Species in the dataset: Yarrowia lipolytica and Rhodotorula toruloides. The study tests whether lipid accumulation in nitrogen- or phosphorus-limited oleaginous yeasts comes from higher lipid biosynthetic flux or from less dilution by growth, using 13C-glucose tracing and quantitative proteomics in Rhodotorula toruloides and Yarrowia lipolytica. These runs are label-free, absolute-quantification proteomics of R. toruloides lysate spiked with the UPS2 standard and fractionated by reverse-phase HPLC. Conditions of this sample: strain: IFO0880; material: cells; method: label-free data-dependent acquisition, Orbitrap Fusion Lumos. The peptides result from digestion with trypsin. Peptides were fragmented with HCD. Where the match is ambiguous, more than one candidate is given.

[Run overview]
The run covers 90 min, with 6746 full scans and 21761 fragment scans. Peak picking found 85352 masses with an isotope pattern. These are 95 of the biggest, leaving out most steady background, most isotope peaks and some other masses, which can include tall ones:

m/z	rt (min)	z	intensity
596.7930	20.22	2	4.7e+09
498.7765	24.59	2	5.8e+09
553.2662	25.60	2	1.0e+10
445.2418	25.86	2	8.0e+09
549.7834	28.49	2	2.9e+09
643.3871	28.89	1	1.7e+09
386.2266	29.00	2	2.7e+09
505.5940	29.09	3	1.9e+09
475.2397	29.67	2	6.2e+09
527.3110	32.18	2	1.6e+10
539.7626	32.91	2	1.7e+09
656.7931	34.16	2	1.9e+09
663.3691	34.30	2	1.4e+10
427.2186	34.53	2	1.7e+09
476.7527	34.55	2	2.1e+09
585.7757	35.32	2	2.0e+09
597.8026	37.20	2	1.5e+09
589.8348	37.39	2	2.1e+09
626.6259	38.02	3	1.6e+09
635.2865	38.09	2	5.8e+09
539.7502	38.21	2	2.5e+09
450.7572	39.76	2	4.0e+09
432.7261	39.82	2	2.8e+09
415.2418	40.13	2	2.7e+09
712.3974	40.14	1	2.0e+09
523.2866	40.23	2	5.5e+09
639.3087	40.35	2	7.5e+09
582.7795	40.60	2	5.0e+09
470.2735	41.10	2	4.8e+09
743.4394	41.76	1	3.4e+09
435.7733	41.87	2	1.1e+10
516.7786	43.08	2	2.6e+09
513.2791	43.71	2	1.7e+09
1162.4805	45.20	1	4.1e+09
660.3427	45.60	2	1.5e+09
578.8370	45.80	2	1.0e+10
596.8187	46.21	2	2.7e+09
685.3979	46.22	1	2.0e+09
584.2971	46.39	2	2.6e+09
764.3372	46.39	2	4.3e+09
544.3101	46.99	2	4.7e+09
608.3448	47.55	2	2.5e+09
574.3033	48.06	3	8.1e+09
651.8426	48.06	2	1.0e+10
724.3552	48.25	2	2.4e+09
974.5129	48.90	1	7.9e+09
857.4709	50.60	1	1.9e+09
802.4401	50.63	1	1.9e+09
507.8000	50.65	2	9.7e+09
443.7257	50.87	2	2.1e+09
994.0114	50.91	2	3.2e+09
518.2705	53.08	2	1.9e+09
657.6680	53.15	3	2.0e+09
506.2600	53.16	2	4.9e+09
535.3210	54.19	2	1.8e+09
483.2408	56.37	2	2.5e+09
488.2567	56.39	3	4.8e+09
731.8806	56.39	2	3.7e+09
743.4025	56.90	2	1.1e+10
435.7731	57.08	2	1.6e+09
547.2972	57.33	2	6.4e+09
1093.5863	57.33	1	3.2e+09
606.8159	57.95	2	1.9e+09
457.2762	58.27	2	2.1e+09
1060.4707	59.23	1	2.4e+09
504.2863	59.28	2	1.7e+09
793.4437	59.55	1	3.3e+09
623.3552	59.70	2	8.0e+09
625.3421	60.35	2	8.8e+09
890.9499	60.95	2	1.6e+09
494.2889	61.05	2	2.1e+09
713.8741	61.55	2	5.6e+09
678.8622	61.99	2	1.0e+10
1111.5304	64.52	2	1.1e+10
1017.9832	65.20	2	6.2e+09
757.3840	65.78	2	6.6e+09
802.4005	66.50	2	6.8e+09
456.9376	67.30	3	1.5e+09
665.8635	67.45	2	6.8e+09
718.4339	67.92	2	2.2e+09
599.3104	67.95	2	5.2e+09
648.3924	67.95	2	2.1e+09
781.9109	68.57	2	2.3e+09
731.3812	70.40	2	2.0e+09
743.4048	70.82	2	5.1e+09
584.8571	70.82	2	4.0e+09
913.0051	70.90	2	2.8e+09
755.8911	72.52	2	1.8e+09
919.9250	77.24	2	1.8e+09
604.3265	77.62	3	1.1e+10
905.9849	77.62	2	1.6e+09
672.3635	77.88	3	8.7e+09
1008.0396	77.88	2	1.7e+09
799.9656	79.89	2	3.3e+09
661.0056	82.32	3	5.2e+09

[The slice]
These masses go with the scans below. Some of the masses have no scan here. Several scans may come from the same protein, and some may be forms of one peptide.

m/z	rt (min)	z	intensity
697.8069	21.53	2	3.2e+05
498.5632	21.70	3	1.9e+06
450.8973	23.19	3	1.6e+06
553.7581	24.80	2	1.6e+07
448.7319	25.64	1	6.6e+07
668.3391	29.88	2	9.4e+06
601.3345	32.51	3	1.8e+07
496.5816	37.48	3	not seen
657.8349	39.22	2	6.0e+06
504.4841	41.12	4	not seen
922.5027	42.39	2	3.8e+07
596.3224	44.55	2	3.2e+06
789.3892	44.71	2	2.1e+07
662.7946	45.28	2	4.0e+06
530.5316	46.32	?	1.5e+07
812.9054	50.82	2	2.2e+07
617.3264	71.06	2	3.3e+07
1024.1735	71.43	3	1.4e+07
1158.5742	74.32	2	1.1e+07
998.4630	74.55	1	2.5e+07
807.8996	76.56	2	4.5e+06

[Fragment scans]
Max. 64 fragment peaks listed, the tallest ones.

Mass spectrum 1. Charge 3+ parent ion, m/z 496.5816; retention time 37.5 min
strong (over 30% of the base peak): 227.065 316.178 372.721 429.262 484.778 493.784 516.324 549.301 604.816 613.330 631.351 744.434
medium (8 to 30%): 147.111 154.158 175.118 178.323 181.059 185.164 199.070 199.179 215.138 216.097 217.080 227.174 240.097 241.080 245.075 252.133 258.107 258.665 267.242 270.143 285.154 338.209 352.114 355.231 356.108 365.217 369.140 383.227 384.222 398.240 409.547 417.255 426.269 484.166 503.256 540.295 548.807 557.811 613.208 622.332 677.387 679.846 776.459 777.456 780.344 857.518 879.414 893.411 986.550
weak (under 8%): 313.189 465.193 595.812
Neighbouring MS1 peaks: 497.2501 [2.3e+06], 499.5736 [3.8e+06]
Candidates, best first:
* EDEQELIDVNRK, confident
From: BY PROTMAP: gi|472588021|gb|EMS25517.1| NAD dependent oxidoreductase [Rhodosporidium toruloides NP11] gi|647401475|emb|CDR47738.1| RHTO0S15e01354g1_1 [Rhodosporidium toruloides] (FGENESH: predicted gene_7.478, A0A0K3CHW3)
Assignments:
- y1, 147.11
- int. LI-CO, 199.18
- a2, 217.08
- b2-H2O, 227.07
- int. LI, 227.17
- int. EQ-H2O, 240.10
- b2, 245.08
- int. EQ, 258.11
- y4²⁺, 258.67
- y5²⁺, 316.18
- b3-H2O, 356.11
- y6²⁺, 372.72
- y3, 417.26
- y7²⁺, 429.26
- b4-H2O, 484.17
- y8-H2O²⁺, 484.78
- y8²⁺, 493.78
- y4, 516.32
- y9-H2O²⁺, 548.81
- y9-NH3²⁺, 549.30
- y9²⁺, 557.81
- b5-H2O, 613.21
- y10²⁺, 622.33
- y5, 631.35
- y11²⁺, 679.85
- y6, 744.43
- y7, 857.52
- y8, 986.55

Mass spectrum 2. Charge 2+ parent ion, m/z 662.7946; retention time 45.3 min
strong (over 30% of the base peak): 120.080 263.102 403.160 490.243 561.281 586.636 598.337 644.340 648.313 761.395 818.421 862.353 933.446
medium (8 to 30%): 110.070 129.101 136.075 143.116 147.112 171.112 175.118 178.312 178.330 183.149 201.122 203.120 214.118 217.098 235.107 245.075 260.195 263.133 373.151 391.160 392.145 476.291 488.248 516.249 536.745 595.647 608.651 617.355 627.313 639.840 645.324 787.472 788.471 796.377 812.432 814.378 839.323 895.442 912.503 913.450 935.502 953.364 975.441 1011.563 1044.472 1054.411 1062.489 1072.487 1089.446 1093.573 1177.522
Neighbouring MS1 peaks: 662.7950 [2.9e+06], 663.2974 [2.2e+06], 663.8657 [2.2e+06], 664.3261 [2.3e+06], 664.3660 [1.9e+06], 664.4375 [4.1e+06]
Candidates, best first:
* FDEN[Deamidated]GLSAPMSR, confident
From: Protein-S-isoprenylcysteine O-methyltransferase (FGENESH: predicted gene_2.309, A0A0K3C6K4)
Assignments:
- imm(F), 120.08
- int. GL-CO, 143.12
- int. GL, 171.11
- y1, 175.12
- int. LS, 201.12
- a2, 235.11
- int. DE, 245.08
- b2, 263.10
- b3, 392.15
- y4, 490.24
- y5, 561.28
- y6, 648.31
- y7, 761.40
- y8, 818.42
- y9, 933.45
- y10-H2O, 1044.47
- y10, 1062.49
- y11, 1177.52

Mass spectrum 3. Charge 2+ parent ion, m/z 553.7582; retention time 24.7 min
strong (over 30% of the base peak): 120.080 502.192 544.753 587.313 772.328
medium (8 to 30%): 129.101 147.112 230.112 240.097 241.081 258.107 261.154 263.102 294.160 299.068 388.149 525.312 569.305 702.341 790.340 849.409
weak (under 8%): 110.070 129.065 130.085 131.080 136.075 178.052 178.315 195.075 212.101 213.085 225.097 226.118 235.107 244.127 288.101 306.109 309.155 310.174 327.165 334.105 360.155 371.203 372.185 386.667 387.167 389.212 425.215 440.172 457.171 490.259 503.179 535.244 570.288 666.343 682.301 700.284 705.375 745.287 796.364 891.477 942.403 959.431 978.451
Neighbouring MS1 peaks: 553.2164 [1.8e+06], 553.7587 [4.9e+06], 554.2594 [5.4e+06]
Candidates, best first:
* QEFDPTQNK, confident
From: precorrin-2 dehydrogenase (AAT19DRAFT_13569, A0A2T0ABX6)
Assignments:
- imm(F), 120.08
- y1-H2O, 129.10
- y1-NH3, 130.09
- y1, 147.11
- int. DP, 213.09
- a2, 230.11
- int. FD-CO, 235.11
- b2-H2O, 240.10
- b2-NH3, 241.08
- y2-NH3, 244.13
- b2, 258.11
- y2, 261.15
- int. FD, 263.10
- y5²⁺, 294.16
- int. PTQ-H2O, 309.16
- int. PTQ, 327.17
- int. FDP, 360.16
- y3-H2O, 371.20
- y3-NH3, 372.19
- b3-H2O, 387.17
- b3-NH3, 388.15
- y3, 389.21
- y4, 490.26
- b4-H2O, 502.19
- b4-NH3, 503.18
- p-H2O²⁺, 544.75
- y5-H2O, 569.31
- y5-NH3, 570.29
- y5, 587.31
- b6-H2O, 700.28
- y6, 702.34
- y7, 849.41
- b8-H2O, 942.40
- y8, 978.45

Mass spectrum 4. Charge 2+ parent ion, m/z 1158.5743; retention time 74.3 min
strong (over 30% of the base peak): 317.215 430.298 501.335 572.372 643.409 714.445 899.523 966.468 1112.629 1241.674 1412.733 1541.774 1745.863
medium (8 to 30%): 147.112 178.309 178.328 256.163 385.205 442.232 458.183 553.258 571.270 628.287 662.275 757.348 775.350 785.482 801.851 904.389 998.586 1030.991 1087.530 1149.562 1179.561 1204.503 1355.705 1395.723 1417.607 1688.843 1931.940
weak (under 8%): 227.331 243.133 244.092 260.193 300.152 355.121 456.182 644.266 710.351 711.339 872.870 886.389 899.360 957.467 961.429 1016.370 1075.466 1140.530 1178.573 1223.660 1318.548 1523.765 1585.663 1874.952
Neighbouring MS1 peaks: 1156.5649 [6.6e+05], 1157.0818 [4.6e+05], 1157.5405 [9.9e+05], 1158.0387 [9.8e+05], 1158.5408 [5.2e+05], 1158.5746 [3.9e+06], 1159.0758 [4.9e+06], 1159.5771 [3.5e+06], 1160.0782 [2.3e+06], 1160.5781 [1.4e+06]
Candidates, best first:
* AALEGEGFEGNENVNAAAAAIGLK, confident
From: BY PROTMAP: gi|472586964|gb|EMS24463.1| SWI/SNF family DNA-dependent ATPase Ris1 [Rhodosporidium toruloides NP11] gi|647394852|emb|CDR36086.1| RHTO0S01e13960g1_1 [Rhodosporidium toruloides] (FGENESH: predicted gene_2.294, A0A0K3C6G7)
Assignments:
- y1, 147.11
- int. LE, 243.13
- int. NE, 244.09
- b3, 256.16
- y2, 260.19
- int. LEG, 300.15
- y3, 317.22
- b4, 385.21
- y4, 430.30
- b5, 442.23
- y5, 501.34
- b6-H2O, 553.26
- b6, 571.27
- y6, 572.37
- b7, 628.29
- y7, 643.41
- y8, 714.45
- b8-H2O, 757.35
- b8, 775.35
- y9, 785.48
- b9-H2O, 886.39
- y10, 899.52
- b9, 904.39
- y20-H2O²⁺, 957.47
- b10, 961.43
- y20²⁺, 966.47
- y11, 998.59
- y21²⁺, 1030.99
- b11, 1075.47
- y22²⁺, 1087.53
- y12, 1112.63
- p-H2O²⁺, 1149.56
- b12, 1204.50
- y13-H2O, 1223.66
- y13, 1241.67
- b13, 1318.55
- y14, 1355.71
- y15-NH3, 1395.72
- y15, 1412.73
- b14, 1417.61
- y16-H2O, 1523.77
- y16, 1541.77
- b16-NH3, 1585.66
- y17, 1688.84
- y18, 1745.86
- y20, 1931.94

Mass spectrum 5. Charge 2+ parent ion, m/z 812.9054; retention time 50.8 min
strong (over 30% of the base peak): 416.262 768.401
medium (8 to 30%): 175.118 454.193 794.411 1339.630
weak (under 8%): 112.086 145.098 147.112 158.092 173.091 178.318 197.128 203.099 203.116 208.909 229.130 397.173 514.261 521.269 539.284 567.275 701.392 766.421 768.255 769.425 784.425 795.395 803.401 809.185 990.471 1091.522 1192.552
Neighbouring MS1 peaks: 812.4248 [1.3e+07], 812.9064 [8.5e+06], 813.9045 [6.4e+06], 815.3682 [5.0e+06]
Candidates, best first:
* TAIFTTSDEQAEIAK, probable
From: peptide-methionine (S)-S-oxide reductase (AAT19DRAFT_15902, A0A2T0A553)
Assignments:
- a2, 145.10
- y1, 147.11
- b2, 173.09
- y9, 990.47
- y10, 1091.52
- y11, 1192.55
- y12, 1339.63

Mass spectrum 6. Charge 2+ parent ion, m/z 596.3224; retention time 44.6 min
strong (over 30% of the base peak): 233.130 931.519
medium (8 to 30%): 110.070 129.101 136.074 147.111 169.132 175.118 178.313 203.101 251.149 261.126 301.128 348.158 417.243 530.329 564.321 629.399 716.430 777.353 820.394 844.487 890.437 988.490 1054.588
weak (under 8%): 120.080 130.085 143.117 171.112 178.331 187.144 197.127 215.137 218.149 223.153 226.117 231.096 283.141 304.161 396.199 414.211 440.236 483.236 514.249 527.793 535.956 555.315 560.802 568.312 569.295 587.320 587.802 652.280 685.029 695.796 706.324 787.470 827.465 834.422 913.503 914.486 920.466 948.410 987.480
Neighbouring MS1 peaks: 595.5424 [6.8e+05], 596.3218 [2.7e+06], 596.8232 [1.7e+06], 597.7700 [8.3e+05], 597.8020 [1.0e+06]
Candidates, best first:
* M[Oxidation]ISQSVLIER, confident
From: 40S ribosomal protein S25 (FGENESH: predicted gene_6.471, A0A0K3CFF0)
Assignments:
- y1, 175.12
- b2-CH4SO, 197.13
- a2, 233.13
- b2, 261.13
- y2, 304.16
- b3, 348.16
- y3, 417.24
- y4, 530.33
- p-CH4SO²⁺, 564.32
- p-H2O²⁺, 587.32
- p-NH3²⁺, 587.80
- y5, 629.40
- y6, 716.43
- y7-NH3, 827.47
- y7, 844.49
- y8-H2O, 913.50
- y8-NH3, 914.49
- y8, 931.52

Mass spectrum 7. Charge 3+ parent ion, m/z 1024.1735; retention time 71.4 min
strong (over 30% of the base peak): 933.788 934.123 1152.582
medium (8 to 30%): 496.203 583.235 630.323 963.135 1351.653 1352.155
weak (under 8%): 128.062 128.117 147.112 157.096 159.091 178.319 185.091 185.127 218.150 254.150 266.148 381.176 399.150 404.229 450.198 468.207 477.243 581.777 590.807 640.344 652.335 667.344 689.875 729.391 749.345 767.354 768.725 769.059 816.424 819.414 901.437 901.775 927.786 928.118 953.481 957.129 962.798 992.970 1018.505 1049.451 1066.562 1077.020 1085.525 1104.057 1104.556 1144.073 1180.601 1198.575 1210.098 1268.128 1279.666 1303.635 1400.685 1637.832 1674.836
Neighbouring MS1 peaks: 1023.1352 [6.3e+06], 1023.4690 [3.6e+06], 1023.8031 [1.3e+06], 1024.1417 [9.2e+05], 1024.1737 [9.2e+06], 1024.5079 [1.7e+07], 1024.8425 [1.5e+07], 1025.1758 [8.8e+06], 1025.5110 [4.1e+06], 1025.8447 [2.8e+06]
Candidates, best first:
* LASPPADDPPSSANIGSDVVNLHSVPEWAK, confident
From: BY PROTMAP: gi|472588021|gb|EMS25517.1| NAD dependent oxidoreductase [Rhodosporidium toruloides NP11] gi|647401475|emb|CDR47738.1| RHTO0S15e01354g1_1 [Rhodosporidium toruloides] (FGENESH: predicted gene_7.478, A0A0K3CHW3)
Assignments:
- y1, 147.11
- imm(W), 159.09
- b2, 185.13
- y2, 218.15
- b3-H2O, 254.15
- int. PPA, 266.15
- int. PPAD, 381.18
- int. PADD, 399.15
- y3, 404.23
- y8²⁺, 477.24
- int. PPADD, 496.20
- y10²⁺, 590.81
- y5, 630.32
- y11²⁺, 640.34
- b7, 652.34
- y12²⁺, 689.88
- y6, 729.39
- b8-H2O, 749.35
- b8, 767.35
- y7, 816.42
- y15²⁺, 819.41
- y27³⁺, 933.79
- y27³⁺ M+1, 934.12
- y8, 953.48
- y28³⁺, 962.80
- y28³⁺ M+1, 963.14
- p-NH3³⁺, 1018.51
- y9, 1066.56
- y21²⁺, 1104.06
- y21²⁺ M+1, 1104.56
- y22-NH3²⁺, 1144.07
- y22²⁺, 1152.58
- y10, 1180.60
- y23²⁺, 1210.10
- y11, 1279.67
- y26²⁺, 1351.65
- y26²⁺ M+1, 1352.16
- y15, 1637.83

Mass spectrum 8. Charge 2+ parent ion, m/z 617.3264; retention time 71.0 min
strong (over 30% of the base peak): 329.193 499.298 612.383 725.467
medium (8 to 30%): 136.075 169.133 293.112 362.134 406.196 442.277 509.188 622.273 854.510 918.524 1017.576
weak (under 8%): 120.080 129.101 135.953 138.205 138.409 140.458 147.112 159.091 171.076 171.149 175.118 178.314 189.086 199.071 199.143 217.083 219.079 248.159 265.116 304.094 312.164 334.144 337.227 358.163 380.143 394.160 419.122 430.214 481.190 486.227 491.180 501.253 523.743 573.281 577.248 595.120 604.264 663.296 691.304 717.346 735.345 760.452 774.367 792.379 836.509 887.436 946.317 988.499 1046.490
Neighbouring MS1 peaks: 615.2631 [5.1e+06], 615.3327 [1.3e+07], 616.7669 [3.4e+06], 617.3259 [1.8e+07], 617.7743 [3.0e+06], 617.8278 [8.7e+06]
Candidates, best first:
* DTYELLGLPGR, confident
From: Proteophosphoglycan ppg4 (FGENESH: predicted gene_2.126, A0A0K3CD34)
Assignments:
- imm(Y), 136.08
- y1, 175.12
- a2, 189.09
- b2-H2O, 199.07
- b2, 217.08
- int. TY, 265.12
- int. YE, 293.11
- y3-NH3, 312.16
- y3, 329.19
- b3-H2O, 362.13
- b3, 380.14
- int. TYE, 394.16
- int. YEL, 406.20
- y4, 442.28
- a4, 481.19
- b4-H2O, 491.18
- y5, 499.30
- b4, 509.19
- b5-H2O, 604.26
- y6, 612.38
- b5, 622.27
- b6-H2O, 717.35
- y7, 725.47
- b7-H2O, 774.37
- b7, 792.38
- y8-H2O, 836.51
- y8, 854.51
- y9, 1017.58

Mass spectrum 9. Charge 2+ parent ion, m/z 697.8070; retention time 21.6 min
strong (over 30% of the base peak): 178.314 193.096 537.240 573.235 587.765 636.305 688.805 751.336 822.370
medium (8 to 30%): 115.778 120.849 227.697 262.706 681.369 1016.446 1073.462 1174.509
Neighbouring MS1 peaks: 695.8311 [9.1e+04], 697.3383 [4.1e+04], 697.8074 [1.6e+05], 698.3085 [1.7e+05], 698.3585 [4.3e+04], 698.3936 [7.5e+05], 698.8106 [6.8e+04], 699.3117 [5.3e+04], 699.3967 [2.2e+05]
Candidates, best first:
* GYTGGHADSPNYR, confident
From: peptide-methionine (S)-S-oxide reductase (AAT19DRAFT_15902, A0A2T0A553)
Assignments:
- a2, 193.10
- y10²⁺, 537.24
- b6, 573.24
- y11²⁺, 587.77
- y5, 636.31
- p-H2O²⁺, 688.81
- y6, 751.34
- y7, 822.37
- y9, 1016.45
- y10, 1073.46
- y11, 1174.51

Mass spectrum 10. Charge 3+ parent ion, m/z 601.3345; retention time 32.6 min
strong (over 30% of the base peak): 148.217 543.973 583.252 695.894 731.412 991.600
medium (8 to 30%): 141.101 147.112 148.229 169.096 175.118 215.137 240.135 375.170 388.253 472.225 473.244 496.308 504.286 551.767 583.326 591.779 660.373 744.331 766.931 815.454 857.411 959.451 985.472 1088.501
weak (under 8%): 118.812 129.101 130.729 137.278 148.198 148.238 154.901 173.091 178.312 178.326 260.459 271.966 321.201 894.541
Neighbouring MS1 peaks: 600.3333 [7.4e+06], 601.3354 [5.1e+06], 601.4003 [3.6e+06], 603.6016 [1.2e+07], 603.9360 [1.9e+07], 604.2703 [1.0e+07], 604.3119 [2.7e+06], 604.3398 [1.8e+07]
Candidates, best first:
* ATPAAAAEQPPARPVQVK, probable
From: Protein-S-isoprenylcysteine O-methyltransferase (FGENESH: predicted gene_2.309, A0A0K3C6K4)
Assignments:
- y1-H2O, 129.10
- y1, 147.11
- b2, 173.09
- int. PAA, 240.14
- y9²⁺, 496.31
- y16³⁺, 543.97
- y12²⁺, 660.37
- y13²⁺, 695.89
- y14²⁺, 731.41
- y15²⁺, 766.93
- y16²⁺, 815.45
- y8, 894.54
- y9, 991.60

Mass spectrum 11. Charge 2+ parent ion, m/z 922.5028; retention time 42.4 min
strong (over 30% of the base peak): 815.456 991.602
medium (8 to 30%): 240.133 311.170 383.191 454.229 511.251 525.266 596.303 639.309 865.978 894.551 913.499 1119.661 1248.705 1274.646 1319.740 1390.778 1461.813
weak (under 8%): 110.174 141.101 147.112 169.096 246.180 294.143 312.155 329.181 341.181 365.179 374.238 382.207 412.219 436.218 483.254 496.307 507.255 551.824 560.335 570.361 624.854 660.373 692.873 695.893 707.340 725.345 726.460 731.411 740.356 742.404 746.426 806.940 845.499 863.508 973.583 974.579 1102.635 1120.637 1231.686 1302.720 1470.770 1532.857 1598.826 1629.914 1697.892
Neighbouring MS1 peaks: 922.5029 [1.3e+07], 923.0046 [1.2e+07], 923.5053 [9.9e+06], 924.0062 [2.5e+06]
Compared with scan 10, this peptide measures about 42.01 Da heavier. The peaks in common include that scan's y1, y8, y9, y9²⁺, y12²⁺, y13²⁺, y14²⁺ and y16²⁺.
Candidates, best first:
* [Acetyl]-ATPAAAAEQPPARPVQVK, confident
From: Protein-S-isoprenylcysteine O-methyltransferase (FGENESH: predicted gene_2.309, A0A0K3C6K4)
Assignments:
- int. PA-CO, 141.10
- y1, 147.11
- int. PA, 169.10
- int. PAA, 240.13
- y2, 246.18
- b3-H2O, 294.14
- int. PAAA, 311.17
- b3, 312.16
- int. TPAA, 341.18
- b4-H2O, 365.18
- y3, 374.24
- int. PAAAA, 382.21
- b4, 383.19
- b5-H2O, 436.22
- b5, 454.23
- y9²⁺, 496.31
- b6-H2O, 507.26
- int. PAAAAE, 511.25
- b6, 525.27
- y10-NH3²⁺, 551.82
- y10²⁺, 560.34
- y5, 570.36
- b7, 596.30
- y11²⁺, 624.85
- y12²⁺, 660.37
- y13²⁺, 695.89
- b8-H2O, 707.34
- b8, 725.35
- y6, 726.46
- y14²⁺, 731.41
- y16-NH3²⁺, 806.94
- y16²⁺, 815.46
- y17²⁺, 865.98
- y8, 894.55
- p-H2O²⁺, 913.50
- y9-NH3, 974.58
- y9, 991.60
- y10-NH3, 1102.64
- y10, 1119.66
- y11-NH3, 1231.69
- y11, 1248.71
- b13, 1274.65
- y12-NH3, 1302.72
- y12, 1319.74
- y13, 1390.78
- y14, 1461.81
- b15, 1470.77
- y15, 1532.86
- b16, 1598.83
- y16, 1629.91
- b17, 1697.89

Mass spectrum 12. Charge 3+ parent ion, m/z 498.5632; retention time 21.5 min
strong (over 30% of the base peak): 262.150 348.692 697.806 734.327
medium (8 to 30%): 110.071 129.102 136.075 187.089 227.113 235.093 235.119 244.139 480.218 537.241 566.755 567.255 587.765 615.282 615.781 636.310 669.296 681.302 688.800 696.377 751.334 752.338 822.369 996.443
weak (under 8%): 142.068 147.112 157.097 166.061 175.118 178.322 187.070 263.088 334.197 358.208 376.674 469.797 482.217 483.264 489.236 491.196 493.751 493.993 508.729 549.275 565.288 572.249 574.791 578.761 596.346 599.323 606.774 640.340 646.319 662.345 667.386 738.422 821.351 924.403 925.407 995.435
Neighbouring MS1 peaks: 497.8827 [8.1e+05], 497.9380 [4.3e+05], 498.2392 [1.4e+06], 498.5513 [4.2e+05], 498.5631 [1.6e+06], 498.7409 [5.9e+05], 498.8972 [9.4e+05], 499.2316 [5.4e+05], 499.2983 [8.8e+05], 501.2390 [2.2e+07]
Relative to scan 9, this peptide measures about 99.07 Da heavier. Recurring here: scan 9's y5, y6, y7, y10²⁺ and y11²⁺.
Candidates, best first:
* VGYTGGHADSPNYR, confident
From: peptide-methionine (S)-S-oxide reductase (AAT19DRAFT_15902, A0A2T0A553)
Assignments:
- imm(H), 110.07
- a2, 129.10
- imm(Y), 136.08
- b2, 157.10
- y1, 175.12
- y8²⁺, 480.22
- y9²⁺, 508.73
- y10²⁺, 537.24
- y4, 549.28
- y11²⁺, 587.77
- y5, 636.31
- y12²⁺, 669.30
- y13-H2O²⁺, 688.80
- y13²⁺, 697.81
- y6, 751.33
- y7, 822.37

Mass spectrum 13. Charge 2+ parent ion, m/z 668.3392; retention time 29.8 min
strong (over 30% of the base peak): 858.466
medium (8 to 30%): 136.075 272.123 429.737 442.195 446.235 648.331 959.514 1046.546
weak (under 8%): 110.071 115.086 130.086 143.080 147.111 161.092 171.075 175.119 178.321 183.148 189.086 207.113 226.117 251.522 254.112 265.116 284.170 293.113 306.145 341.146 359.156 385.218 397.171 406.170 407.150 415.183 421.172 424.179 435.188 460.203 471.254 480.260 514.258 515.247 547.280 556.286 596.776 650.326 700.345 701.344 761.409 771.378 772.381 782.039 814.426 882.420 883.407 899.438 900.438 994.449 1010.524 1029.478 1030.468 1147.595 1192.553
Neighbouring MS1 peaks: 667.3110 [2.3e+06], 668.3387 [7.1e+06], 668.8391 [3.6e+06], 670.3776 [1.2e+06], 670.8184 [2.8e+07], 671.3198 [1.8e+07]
Candidates, best first:
* STTSTPLTTPSSR, confident
From: Origin recognition complex (ORC) subunit 4 C-terminus-domain containing protein (AAT19DRAFT_14135, A0A2T0AAS4)
Assignments:
- a2, 161.09
- b2-H2O, 171.08
- y1, 175.12
- b2, 189.09
- b3-H2O, 272.12
- b4-H2O, 359.16
- y8²⁺, 429.74
- y4, 446.24
- b5-H2O, 460.20
- y9-H2O²⁺, 471.25
- y9²⁺, 480.26
- y5, 547.28
- y6, 648.33
- y7, 761.41
- y8, 858.47
- y9, 959.51
- y10, 1046.55
- y11, 1147.60

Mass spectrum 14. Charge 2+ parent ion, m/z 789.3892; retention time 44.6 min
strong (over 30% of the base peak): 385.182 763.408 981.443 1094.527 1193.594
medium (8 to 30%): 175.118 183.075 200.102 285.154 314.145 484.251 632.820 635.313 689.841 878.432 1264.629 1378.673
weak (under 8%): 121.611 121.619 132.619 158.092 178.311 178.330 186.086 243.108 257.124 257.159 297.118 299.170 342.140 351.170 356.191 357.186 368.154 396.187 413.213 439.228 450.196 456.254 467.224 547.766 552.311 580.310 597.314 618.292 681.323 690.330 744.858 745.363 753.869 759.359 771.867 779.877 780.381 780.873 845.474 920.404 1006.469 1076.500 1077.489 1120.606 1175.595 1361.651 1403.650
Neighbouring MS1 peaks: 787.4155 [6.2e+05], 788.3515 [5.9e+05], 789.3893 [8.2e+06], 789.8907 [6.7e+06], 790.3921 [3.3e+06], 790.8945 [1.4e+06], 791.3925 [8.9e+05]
Candidates, best first:
* AQNAVICDKPTFDR, confident
From: 40S ribosomal protein S25 (FGENESH: predicted gene_6.471, A0A0K3CFF0)
Assignments:
- y1-NH3, 158.09
- y1, 175.12
- b2-NH3, 183.08
- int. NA, 186.09
- b2, 200.10
- int. QN, 243.11
- int. NAV, 285.15
- b3-NH3, 297.12
- b3, 314.15
- a4, 357.19
- b4-NH3, 368.15
- b4, 385.18
- int. QNAV, 413.21
- a5, 456.25
- b5-NH3, 467.22
- b5, 484.25
- y9²⁺, 547.77
- b6-NH3, 580.31
- y5-NH3, 618.29
- y11²⁺, 632.82
- y5, 635.31
- y12-NH3²⁺, 681.32
- y12²⁺, 689.84
- y13-H2O²⁺, 744.86
- y13-NH3²⁺, 745.36
- y13²⁺, 753.87
- y6, 763.41
- p-H2O²⁺, 780.38
- p-NH3²⁺, 780.87
- y7, 878.43
- y8, 981.44
- y9, 1094.53
- y10, 1193.59
- y11, 1264.63
- y12-NH3, 1361.65
- y12, 1378.67
- b13, 1403.65

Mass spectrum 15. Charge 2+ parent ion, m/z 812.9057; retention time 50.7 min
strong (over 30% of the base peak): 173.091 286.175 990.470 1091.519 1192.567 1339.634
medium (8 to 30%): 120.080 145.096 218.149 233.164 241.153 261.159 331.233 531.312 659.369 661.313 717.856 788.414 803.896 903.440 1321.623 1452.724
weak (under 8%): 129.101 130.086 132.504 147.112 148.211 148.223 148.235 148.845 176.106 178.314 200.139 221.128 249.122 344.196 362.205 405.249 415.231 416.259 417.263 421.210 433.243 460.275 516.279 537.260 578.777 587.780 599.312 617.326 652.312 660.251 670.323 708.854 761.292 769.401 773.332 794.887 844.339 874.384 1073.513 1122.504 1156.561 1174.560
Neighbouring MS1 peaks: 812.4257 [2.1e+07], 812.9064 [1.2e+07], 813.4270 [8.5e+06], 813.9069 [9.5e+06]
The same precursor as scan 5 and at about the same time. The peaks in common include that scan's b2, y1, y9, y10, y11 and y12.
Candidates, best first:
* TAIFTTSDEQAEIAK, confident
From: peptide-methionine (S)-S-oxide reductase (AAT19DRAFT_15902, A0A2T0A553)
Assignments:
- imm(F), 120.08
- y1-H2O, 129.10
- y1-NH3, 130.09
- a2, 145.10
- y1, 147.11
- b2, 173.09
- y2-H2O, 200.14
- y2, 218.15
- int. FT-CO, 221.13
- int. IF-CO, 233.16
- int. FT, 249.12
- int. IF, 261.16
- b3, 286.18
- y3, 331.23
- int. IFT-H2O, 344.20
- int. IFT, 362.21
- a4, 405.25
- b4-H2O, 415.23
- b4, 433.24
- y4, 460.28
- b5-H2O, 516.28
- y5, 531.31
- y10-H2O²⁺, 537.26
- y11-H2O²⁺, 587.78
- b6-H2O, 617.33
- y6, 659.37
- y12-H2O²⁺, 661.31
- y12²⁺, 670.32
- y13-H2O²⁺, 717.86
- y7, 788.41
- p-H2O²⁺, 803.90
- y8, 903.44
- y9, 990.47
- y10-H2O, 1073.51
- y10, 1091.52
- y11-H2O, 1174.56
- y11, 1192.57
- y12-H2O, 1321.62
- y12, 1339.63
- y13, 1452.72

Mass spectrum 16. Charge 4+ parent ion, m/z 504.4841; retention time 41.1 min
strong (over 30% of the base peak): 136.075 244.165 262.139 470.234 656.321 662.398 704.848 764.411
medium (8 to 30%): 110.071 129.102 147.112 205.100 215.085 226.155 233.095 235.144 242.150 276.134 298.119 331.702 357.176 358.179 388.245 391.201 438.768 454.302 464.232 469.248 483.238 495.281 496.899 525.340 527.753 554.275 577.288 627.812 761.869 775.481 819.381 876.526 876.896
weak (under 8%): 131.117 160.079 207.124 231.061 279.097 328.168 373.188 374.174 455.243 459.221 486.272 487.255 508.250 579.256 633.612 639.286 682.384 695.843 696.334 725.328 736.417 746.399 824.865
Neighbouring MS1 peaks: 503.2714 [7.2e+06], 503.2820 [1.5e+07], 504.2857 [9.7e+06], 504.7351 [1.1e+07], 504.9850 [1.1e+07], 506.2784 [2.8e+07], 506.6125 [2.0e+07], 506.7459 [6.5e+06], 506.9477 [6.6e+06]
Candidates, best first:
* VYDDNPGTVHGFGC[Nethylmaleimide]RPR, confident
From: RHTO0S10e03818g1_1 (RHTO0S_10e03818g, A0A061B4U8)
Assignments:
- imm(H), 110.07
- imm(Y), 136.08
- a2, 235.14
- y5²⁺, 357.18
- y7²⁺, 459.22
- y12³⁺, 470.23
- y13³⁺, 508.25
- y8²⁺, 527.75
- y9²⁺, 577.29
- y10²⁺, 627.81
- y16³⁺, 639.29
- y12-H2O²⁺, 695.84
- y12²⁺, 704.85
- y13²⁺, 761.87
- y14²⁺, 819.38
- y15²⁺, 876.90
Probable second peptide in the scan: MTLHAPLPK, 2+, precursor 504.29. Ions: y1 147.11, b2 233.10, y2 244.17, y4 454.30, b4 483.24, y5 525.34, b5 554.28, y6 662.40, b7 764.41, y7 775.48, y8 876.53

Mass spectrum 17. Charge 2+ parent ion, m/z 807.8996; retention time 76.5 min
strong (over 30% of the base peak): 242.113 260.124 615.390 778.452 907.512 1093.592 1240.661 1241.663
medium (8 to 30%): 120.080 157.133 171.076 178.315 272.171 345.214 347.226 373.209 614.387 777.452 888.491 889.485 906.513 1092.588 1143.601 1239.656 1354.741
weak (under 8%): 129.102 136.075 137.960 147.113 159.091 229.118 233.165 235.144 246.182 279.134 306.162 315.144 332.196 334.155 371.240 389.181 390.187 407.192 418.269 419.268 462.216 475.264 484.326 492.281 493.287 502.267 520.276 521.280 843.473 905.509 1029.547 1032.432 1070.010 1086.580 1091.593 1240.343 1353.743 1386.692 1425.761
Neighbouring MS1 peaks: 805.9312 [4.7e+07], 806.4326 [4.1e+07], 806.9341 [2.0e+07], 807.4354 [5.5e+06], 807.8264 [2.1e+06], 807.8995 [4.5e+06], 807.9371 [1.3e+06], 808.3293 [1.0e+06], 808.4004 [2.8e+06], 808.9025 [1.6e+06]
Candidates, best first:
* VEDQGGWEMVLVPR, probable
From: Proteophosphoglycan ppg4 (FGENESH: predicted gene_2.126, A0A0K3CD34)
Assignments:
- imm(W), 159.09
- b2, 229.12
- y2, 272.17
- y3, 371.24
- y4, 484.33
- y7, 843.47
- y8, 1029.55
- y9, 1086.58
- y10, 1143.60
- y12, 1386.69

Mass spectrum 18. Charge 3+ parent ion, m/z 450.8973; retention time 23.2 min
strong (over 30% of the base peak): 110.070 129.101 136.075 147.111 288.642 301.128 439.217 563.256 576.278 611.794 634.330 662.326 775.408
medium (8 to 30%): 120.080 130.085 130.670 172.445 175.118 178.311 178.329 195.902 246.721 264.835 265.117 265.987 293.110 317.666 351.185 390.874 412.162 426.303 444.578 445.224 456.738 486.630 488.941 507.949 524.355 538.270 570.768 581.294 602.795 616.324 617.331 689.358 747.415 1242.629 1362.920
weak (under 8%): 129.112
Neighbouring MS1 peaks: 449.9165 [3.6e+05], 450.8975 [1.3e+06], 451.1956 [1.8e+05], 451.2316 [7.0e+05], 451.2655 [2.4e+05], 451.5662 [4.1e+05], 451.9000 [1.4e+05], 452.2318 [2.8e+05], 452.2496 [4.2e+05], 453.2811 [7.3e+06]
Candidates, best first:
* YRENVIHYEK, confident
From: BY PROTMAP: gi|472586964|gb|EMS24463.1| SWI/SNF family DNA-dependent ATPase Ris1 [Rhodosporidium toruloides NP11] gi|647394852|emb|CDR36086.1| RHTO0S01e13960g1_1 [Rhodosporidium toruloides] (FGENESH: predicted gene_2.294, A0A0K3C6G7)
Assignments:
- imm(H), 110.07
- y1-H2O, 129.10
- imm(R), 129.11
- y1-NH3, 130.09
- imm(Y), 136.08
- y1, 147.11
- int. YE-CO, 265.12
- y4²⁺, 288.64
- int. YE, 293.11
- int. HY, 301.13
- y3, 439.22
- p-NH3³⁺, 445.22
- b7²⁺, 456.74
- b8²⁺, 538.27
- b4, 563.26
- y4, 576.28
- b9²⁺, 602.80
- a5, 634.33
- b5, 662.33
- y5, 689.36
- a6, 747.42
- b6, 775.41

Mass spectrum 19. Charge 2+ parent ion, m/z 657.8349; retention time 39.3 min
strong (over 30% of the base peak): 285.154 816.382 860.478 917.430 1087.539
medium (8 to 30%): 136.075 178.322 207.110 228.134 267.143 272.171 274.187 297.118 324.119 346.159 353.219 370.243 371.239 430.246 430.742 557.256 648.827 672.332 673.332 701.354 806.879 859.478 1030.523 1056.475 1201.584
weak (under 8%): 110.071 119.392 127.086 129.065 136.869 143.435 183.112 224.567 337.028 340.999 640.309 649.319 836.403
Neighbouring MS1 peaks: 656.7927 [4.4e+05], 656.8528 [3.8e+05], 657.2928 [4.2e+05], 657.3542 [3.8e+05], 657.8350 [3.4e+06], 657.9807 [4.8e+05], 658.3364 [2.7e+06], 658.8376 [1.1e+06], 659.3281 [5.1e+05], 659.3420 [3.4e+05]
Candidates, best first:
* LNGLTDSNEVPR, confident
From: Origin recognition complex (ORC) subunit 4 C-terminus-domain containing protein (AAT19DRAFT_14135, A0A2T0AAS4)
Assignments:
- b2, 228.13
- b3-H2O, 267.14
- y2, 272.17
- b3, 285.15
- y3, 371.24
- p-H2O²⁺, 648.83
- p-NH3²⁺, 649.32
- b7, 701.35
- y7, 816.38
- y8, 917.43
- y9, 1030.52
- y10, 1087.54
- y11, 1201.58

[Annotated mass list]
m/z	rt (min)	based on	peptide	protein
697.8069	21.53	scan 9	GYTGGHADSPNYR	peptide-methionine (S)-S-oxide reductase (A0A2T0A553)
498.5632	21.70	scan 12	VGYTGGHADSPNYR	peptide-methionine (S)-S-oxide reductase (A0A2T0A553)
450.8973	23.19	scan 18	YRENVIHYEK	BY PROTMAP: gi|472586964|gb|EMS24463.1| SWI/SNF family DNA-dependent ATPase Ris1 [Rhodosporidium toruloides NP11] gi|647394852|emb|CDR36086.1| RHTO0S01e13960g1_1 [Rhodosporidium toruloides] (A0A0K3C6G7)
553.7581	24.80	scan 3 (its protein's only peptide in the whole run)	QEFDPTQNK	precorrin-2 dehydrogenase (A0A2T0ABX6) (rests on one peptide)
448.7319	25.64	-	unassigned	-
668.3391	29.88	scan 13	STTSTPLTTPSSR	Origin recognition complex (ORC) subunit 4 C-terminus-domain containing protein (A0A2T0AAS4)
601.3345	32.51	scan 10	ATPAAAAEQPPARPVQVK	Protein-S-isoprenylcysteine O-methyltransferase (A0A0K3C6K4)
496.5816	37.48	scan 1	EDEQELIDVNRK	BY PROTMAP: gi|472588021|gb|EMS25517.1| NAD dependent oxidoreductase [Rhodosporidium toruloides NP11] gi|647401475|emb|CDR47738.1| RHTO0S15e01354g1_1 [Rhodosporidium toruloides] (A0A0K3CHW3)
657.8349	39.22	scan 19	LNGLTDSNEVPR	Origin recognition complex (ORC) subunit 4 C-terminus-domain containing protein (A0A2T0AAS4)
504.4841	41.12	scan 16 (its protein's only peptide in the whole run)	VYDDNPGTVHGFGC[Nethylmaleimide]RPR	RHTO0S10e03818g1_1 (A0A061B4U8) (rests on one peptide)
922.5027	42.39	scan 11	[Acetyl]-ATPAAAAEQPPARPVQVK	Protein-S-isoprenylcysteine O-methyltransferase (A0A0K3C6K4)
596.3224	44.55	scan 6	M[Oxidation]ISQSVLIER	40S ribosomal protein S25 (A0A0K3CFF0)
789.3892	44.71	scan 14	AQNAVICDKPTFDR	40S ribosomal protein S25 (A0A0K3CFF0)
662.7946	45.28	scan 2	FDEN[Deamidated]GLSAPMSR	Protein-S-isoprenylcysteine O-methyltransferase (A0A0K3C6K4)
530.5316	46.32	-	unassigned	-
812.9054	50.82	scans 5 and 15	TAIFTTSDEQAEIAK	peptide-methionine (S)-S-oxide reductase (A0A2T0A553)
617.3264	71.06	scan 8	DTYELLGLPGR	Proteophosphoglycan ppg4 (A0A0K3CD34)
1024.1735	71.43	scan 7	LASPPADDPPSSANIGSDVVNLHSVPEWAK	BY PROTMAP: gi|472588021|gb|EMS25517.1| NAD dependent oxidoreductase [Rhodosporidium toruloides NP11] gi|647401475|emb|CDR47738.1| RHTO0S15e01354g1_1 [Rhodosporidium toruloides] (A0A0K3CHW3)
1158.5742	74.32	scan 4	AALEGEGFEGNENVNAAAAAIGLK	BY PROTMAP: gi|472586964|gb|EMS24463.1| SWI/SNF family DNA-dependent ATPase Ris1 [Rhodosporidium toruloides NP11] gi|647394852|emb|CDR36086.1| RHTO0S01e13960g1_1 [Rhodosporidium toruloides] (A0A0K3C6G7)
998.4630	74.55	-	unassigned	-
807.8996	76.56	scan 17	VEDQGGWEMVLVPR	Proteophosphoglycan ppg4 (A0A0K3CD34)

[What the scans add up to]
- Scans 1 and 7: 2 peptides of BY PROTMAP: gi|472588021|gb|EMS25517.1| NAD dependent oxidoreductase [Rhodosporidium toruloides NP11] gi|647401475|emb|CDR47738.1| RHTO0S15e01354g1_1 [Rhodosporidium toruloides] (FGENESH: predicted gene_7.478, A0A0K3CHW3). These scans cover residues 87-98 and 272-301 of its 377 residues.
- Scans 2, 10 and 11: 2 peptides of Protein-S-isoprenylcysteine O-methyltransferase (FGENESH: predicted gene_2.309, A0A0K3C6K4). These scans cover residues 2-19 and 671-682 of its 1433 residues.
- Scans 4 and 18: 2 peptides of BY PROTMAP: gi|472586964|gb|EMS24463.1| SWI/SNF family DNA-dependent ATPase Ris1 [Rhodosporidium toruloides NP11] gi|647394852|emb|CDR36086.1| RHTO0S01e13960g1_1 [Rhodosporidium toruloides] (FGENESH: predicted gene_2.294, A0A0K3C6G7). These scans cover residues 378-401 and 630-639 of its 1158 residues.
- Scans 5, 9, 12 and 15: 3 peptides of peptide-methionine (S)-S-oxide reductase (AAT19DRAFT_15902, A0A2T0A553). These scans cover residues 92-105 and 158-172 of its 225 residues.
- Scans 6 and 14: 2 peptides of 40S ribosomal protein S25 (FGENESH: predicted gene_6.471, A0A0K3CFF0). These scans cover residues 73-86 and 96-105 of its 145 residues.
- Scans 8 and 17: 2 peptides of Proteophosphoglycan ppg4 (FGENESH: predicted gene_2.126, A0A0K3CD34). These scans cover residues 143-153 and 419-432 of its 445 residues.
- Scans 13 and 19: 2 peptides of Origin recognition complex (ORC) subunit 4 C-terminus-domain containing protein (AAT19DRAFT_14135, A0A2T0AAS4). These scans cover residues 328-340 and 837-848 of its 1025 residues.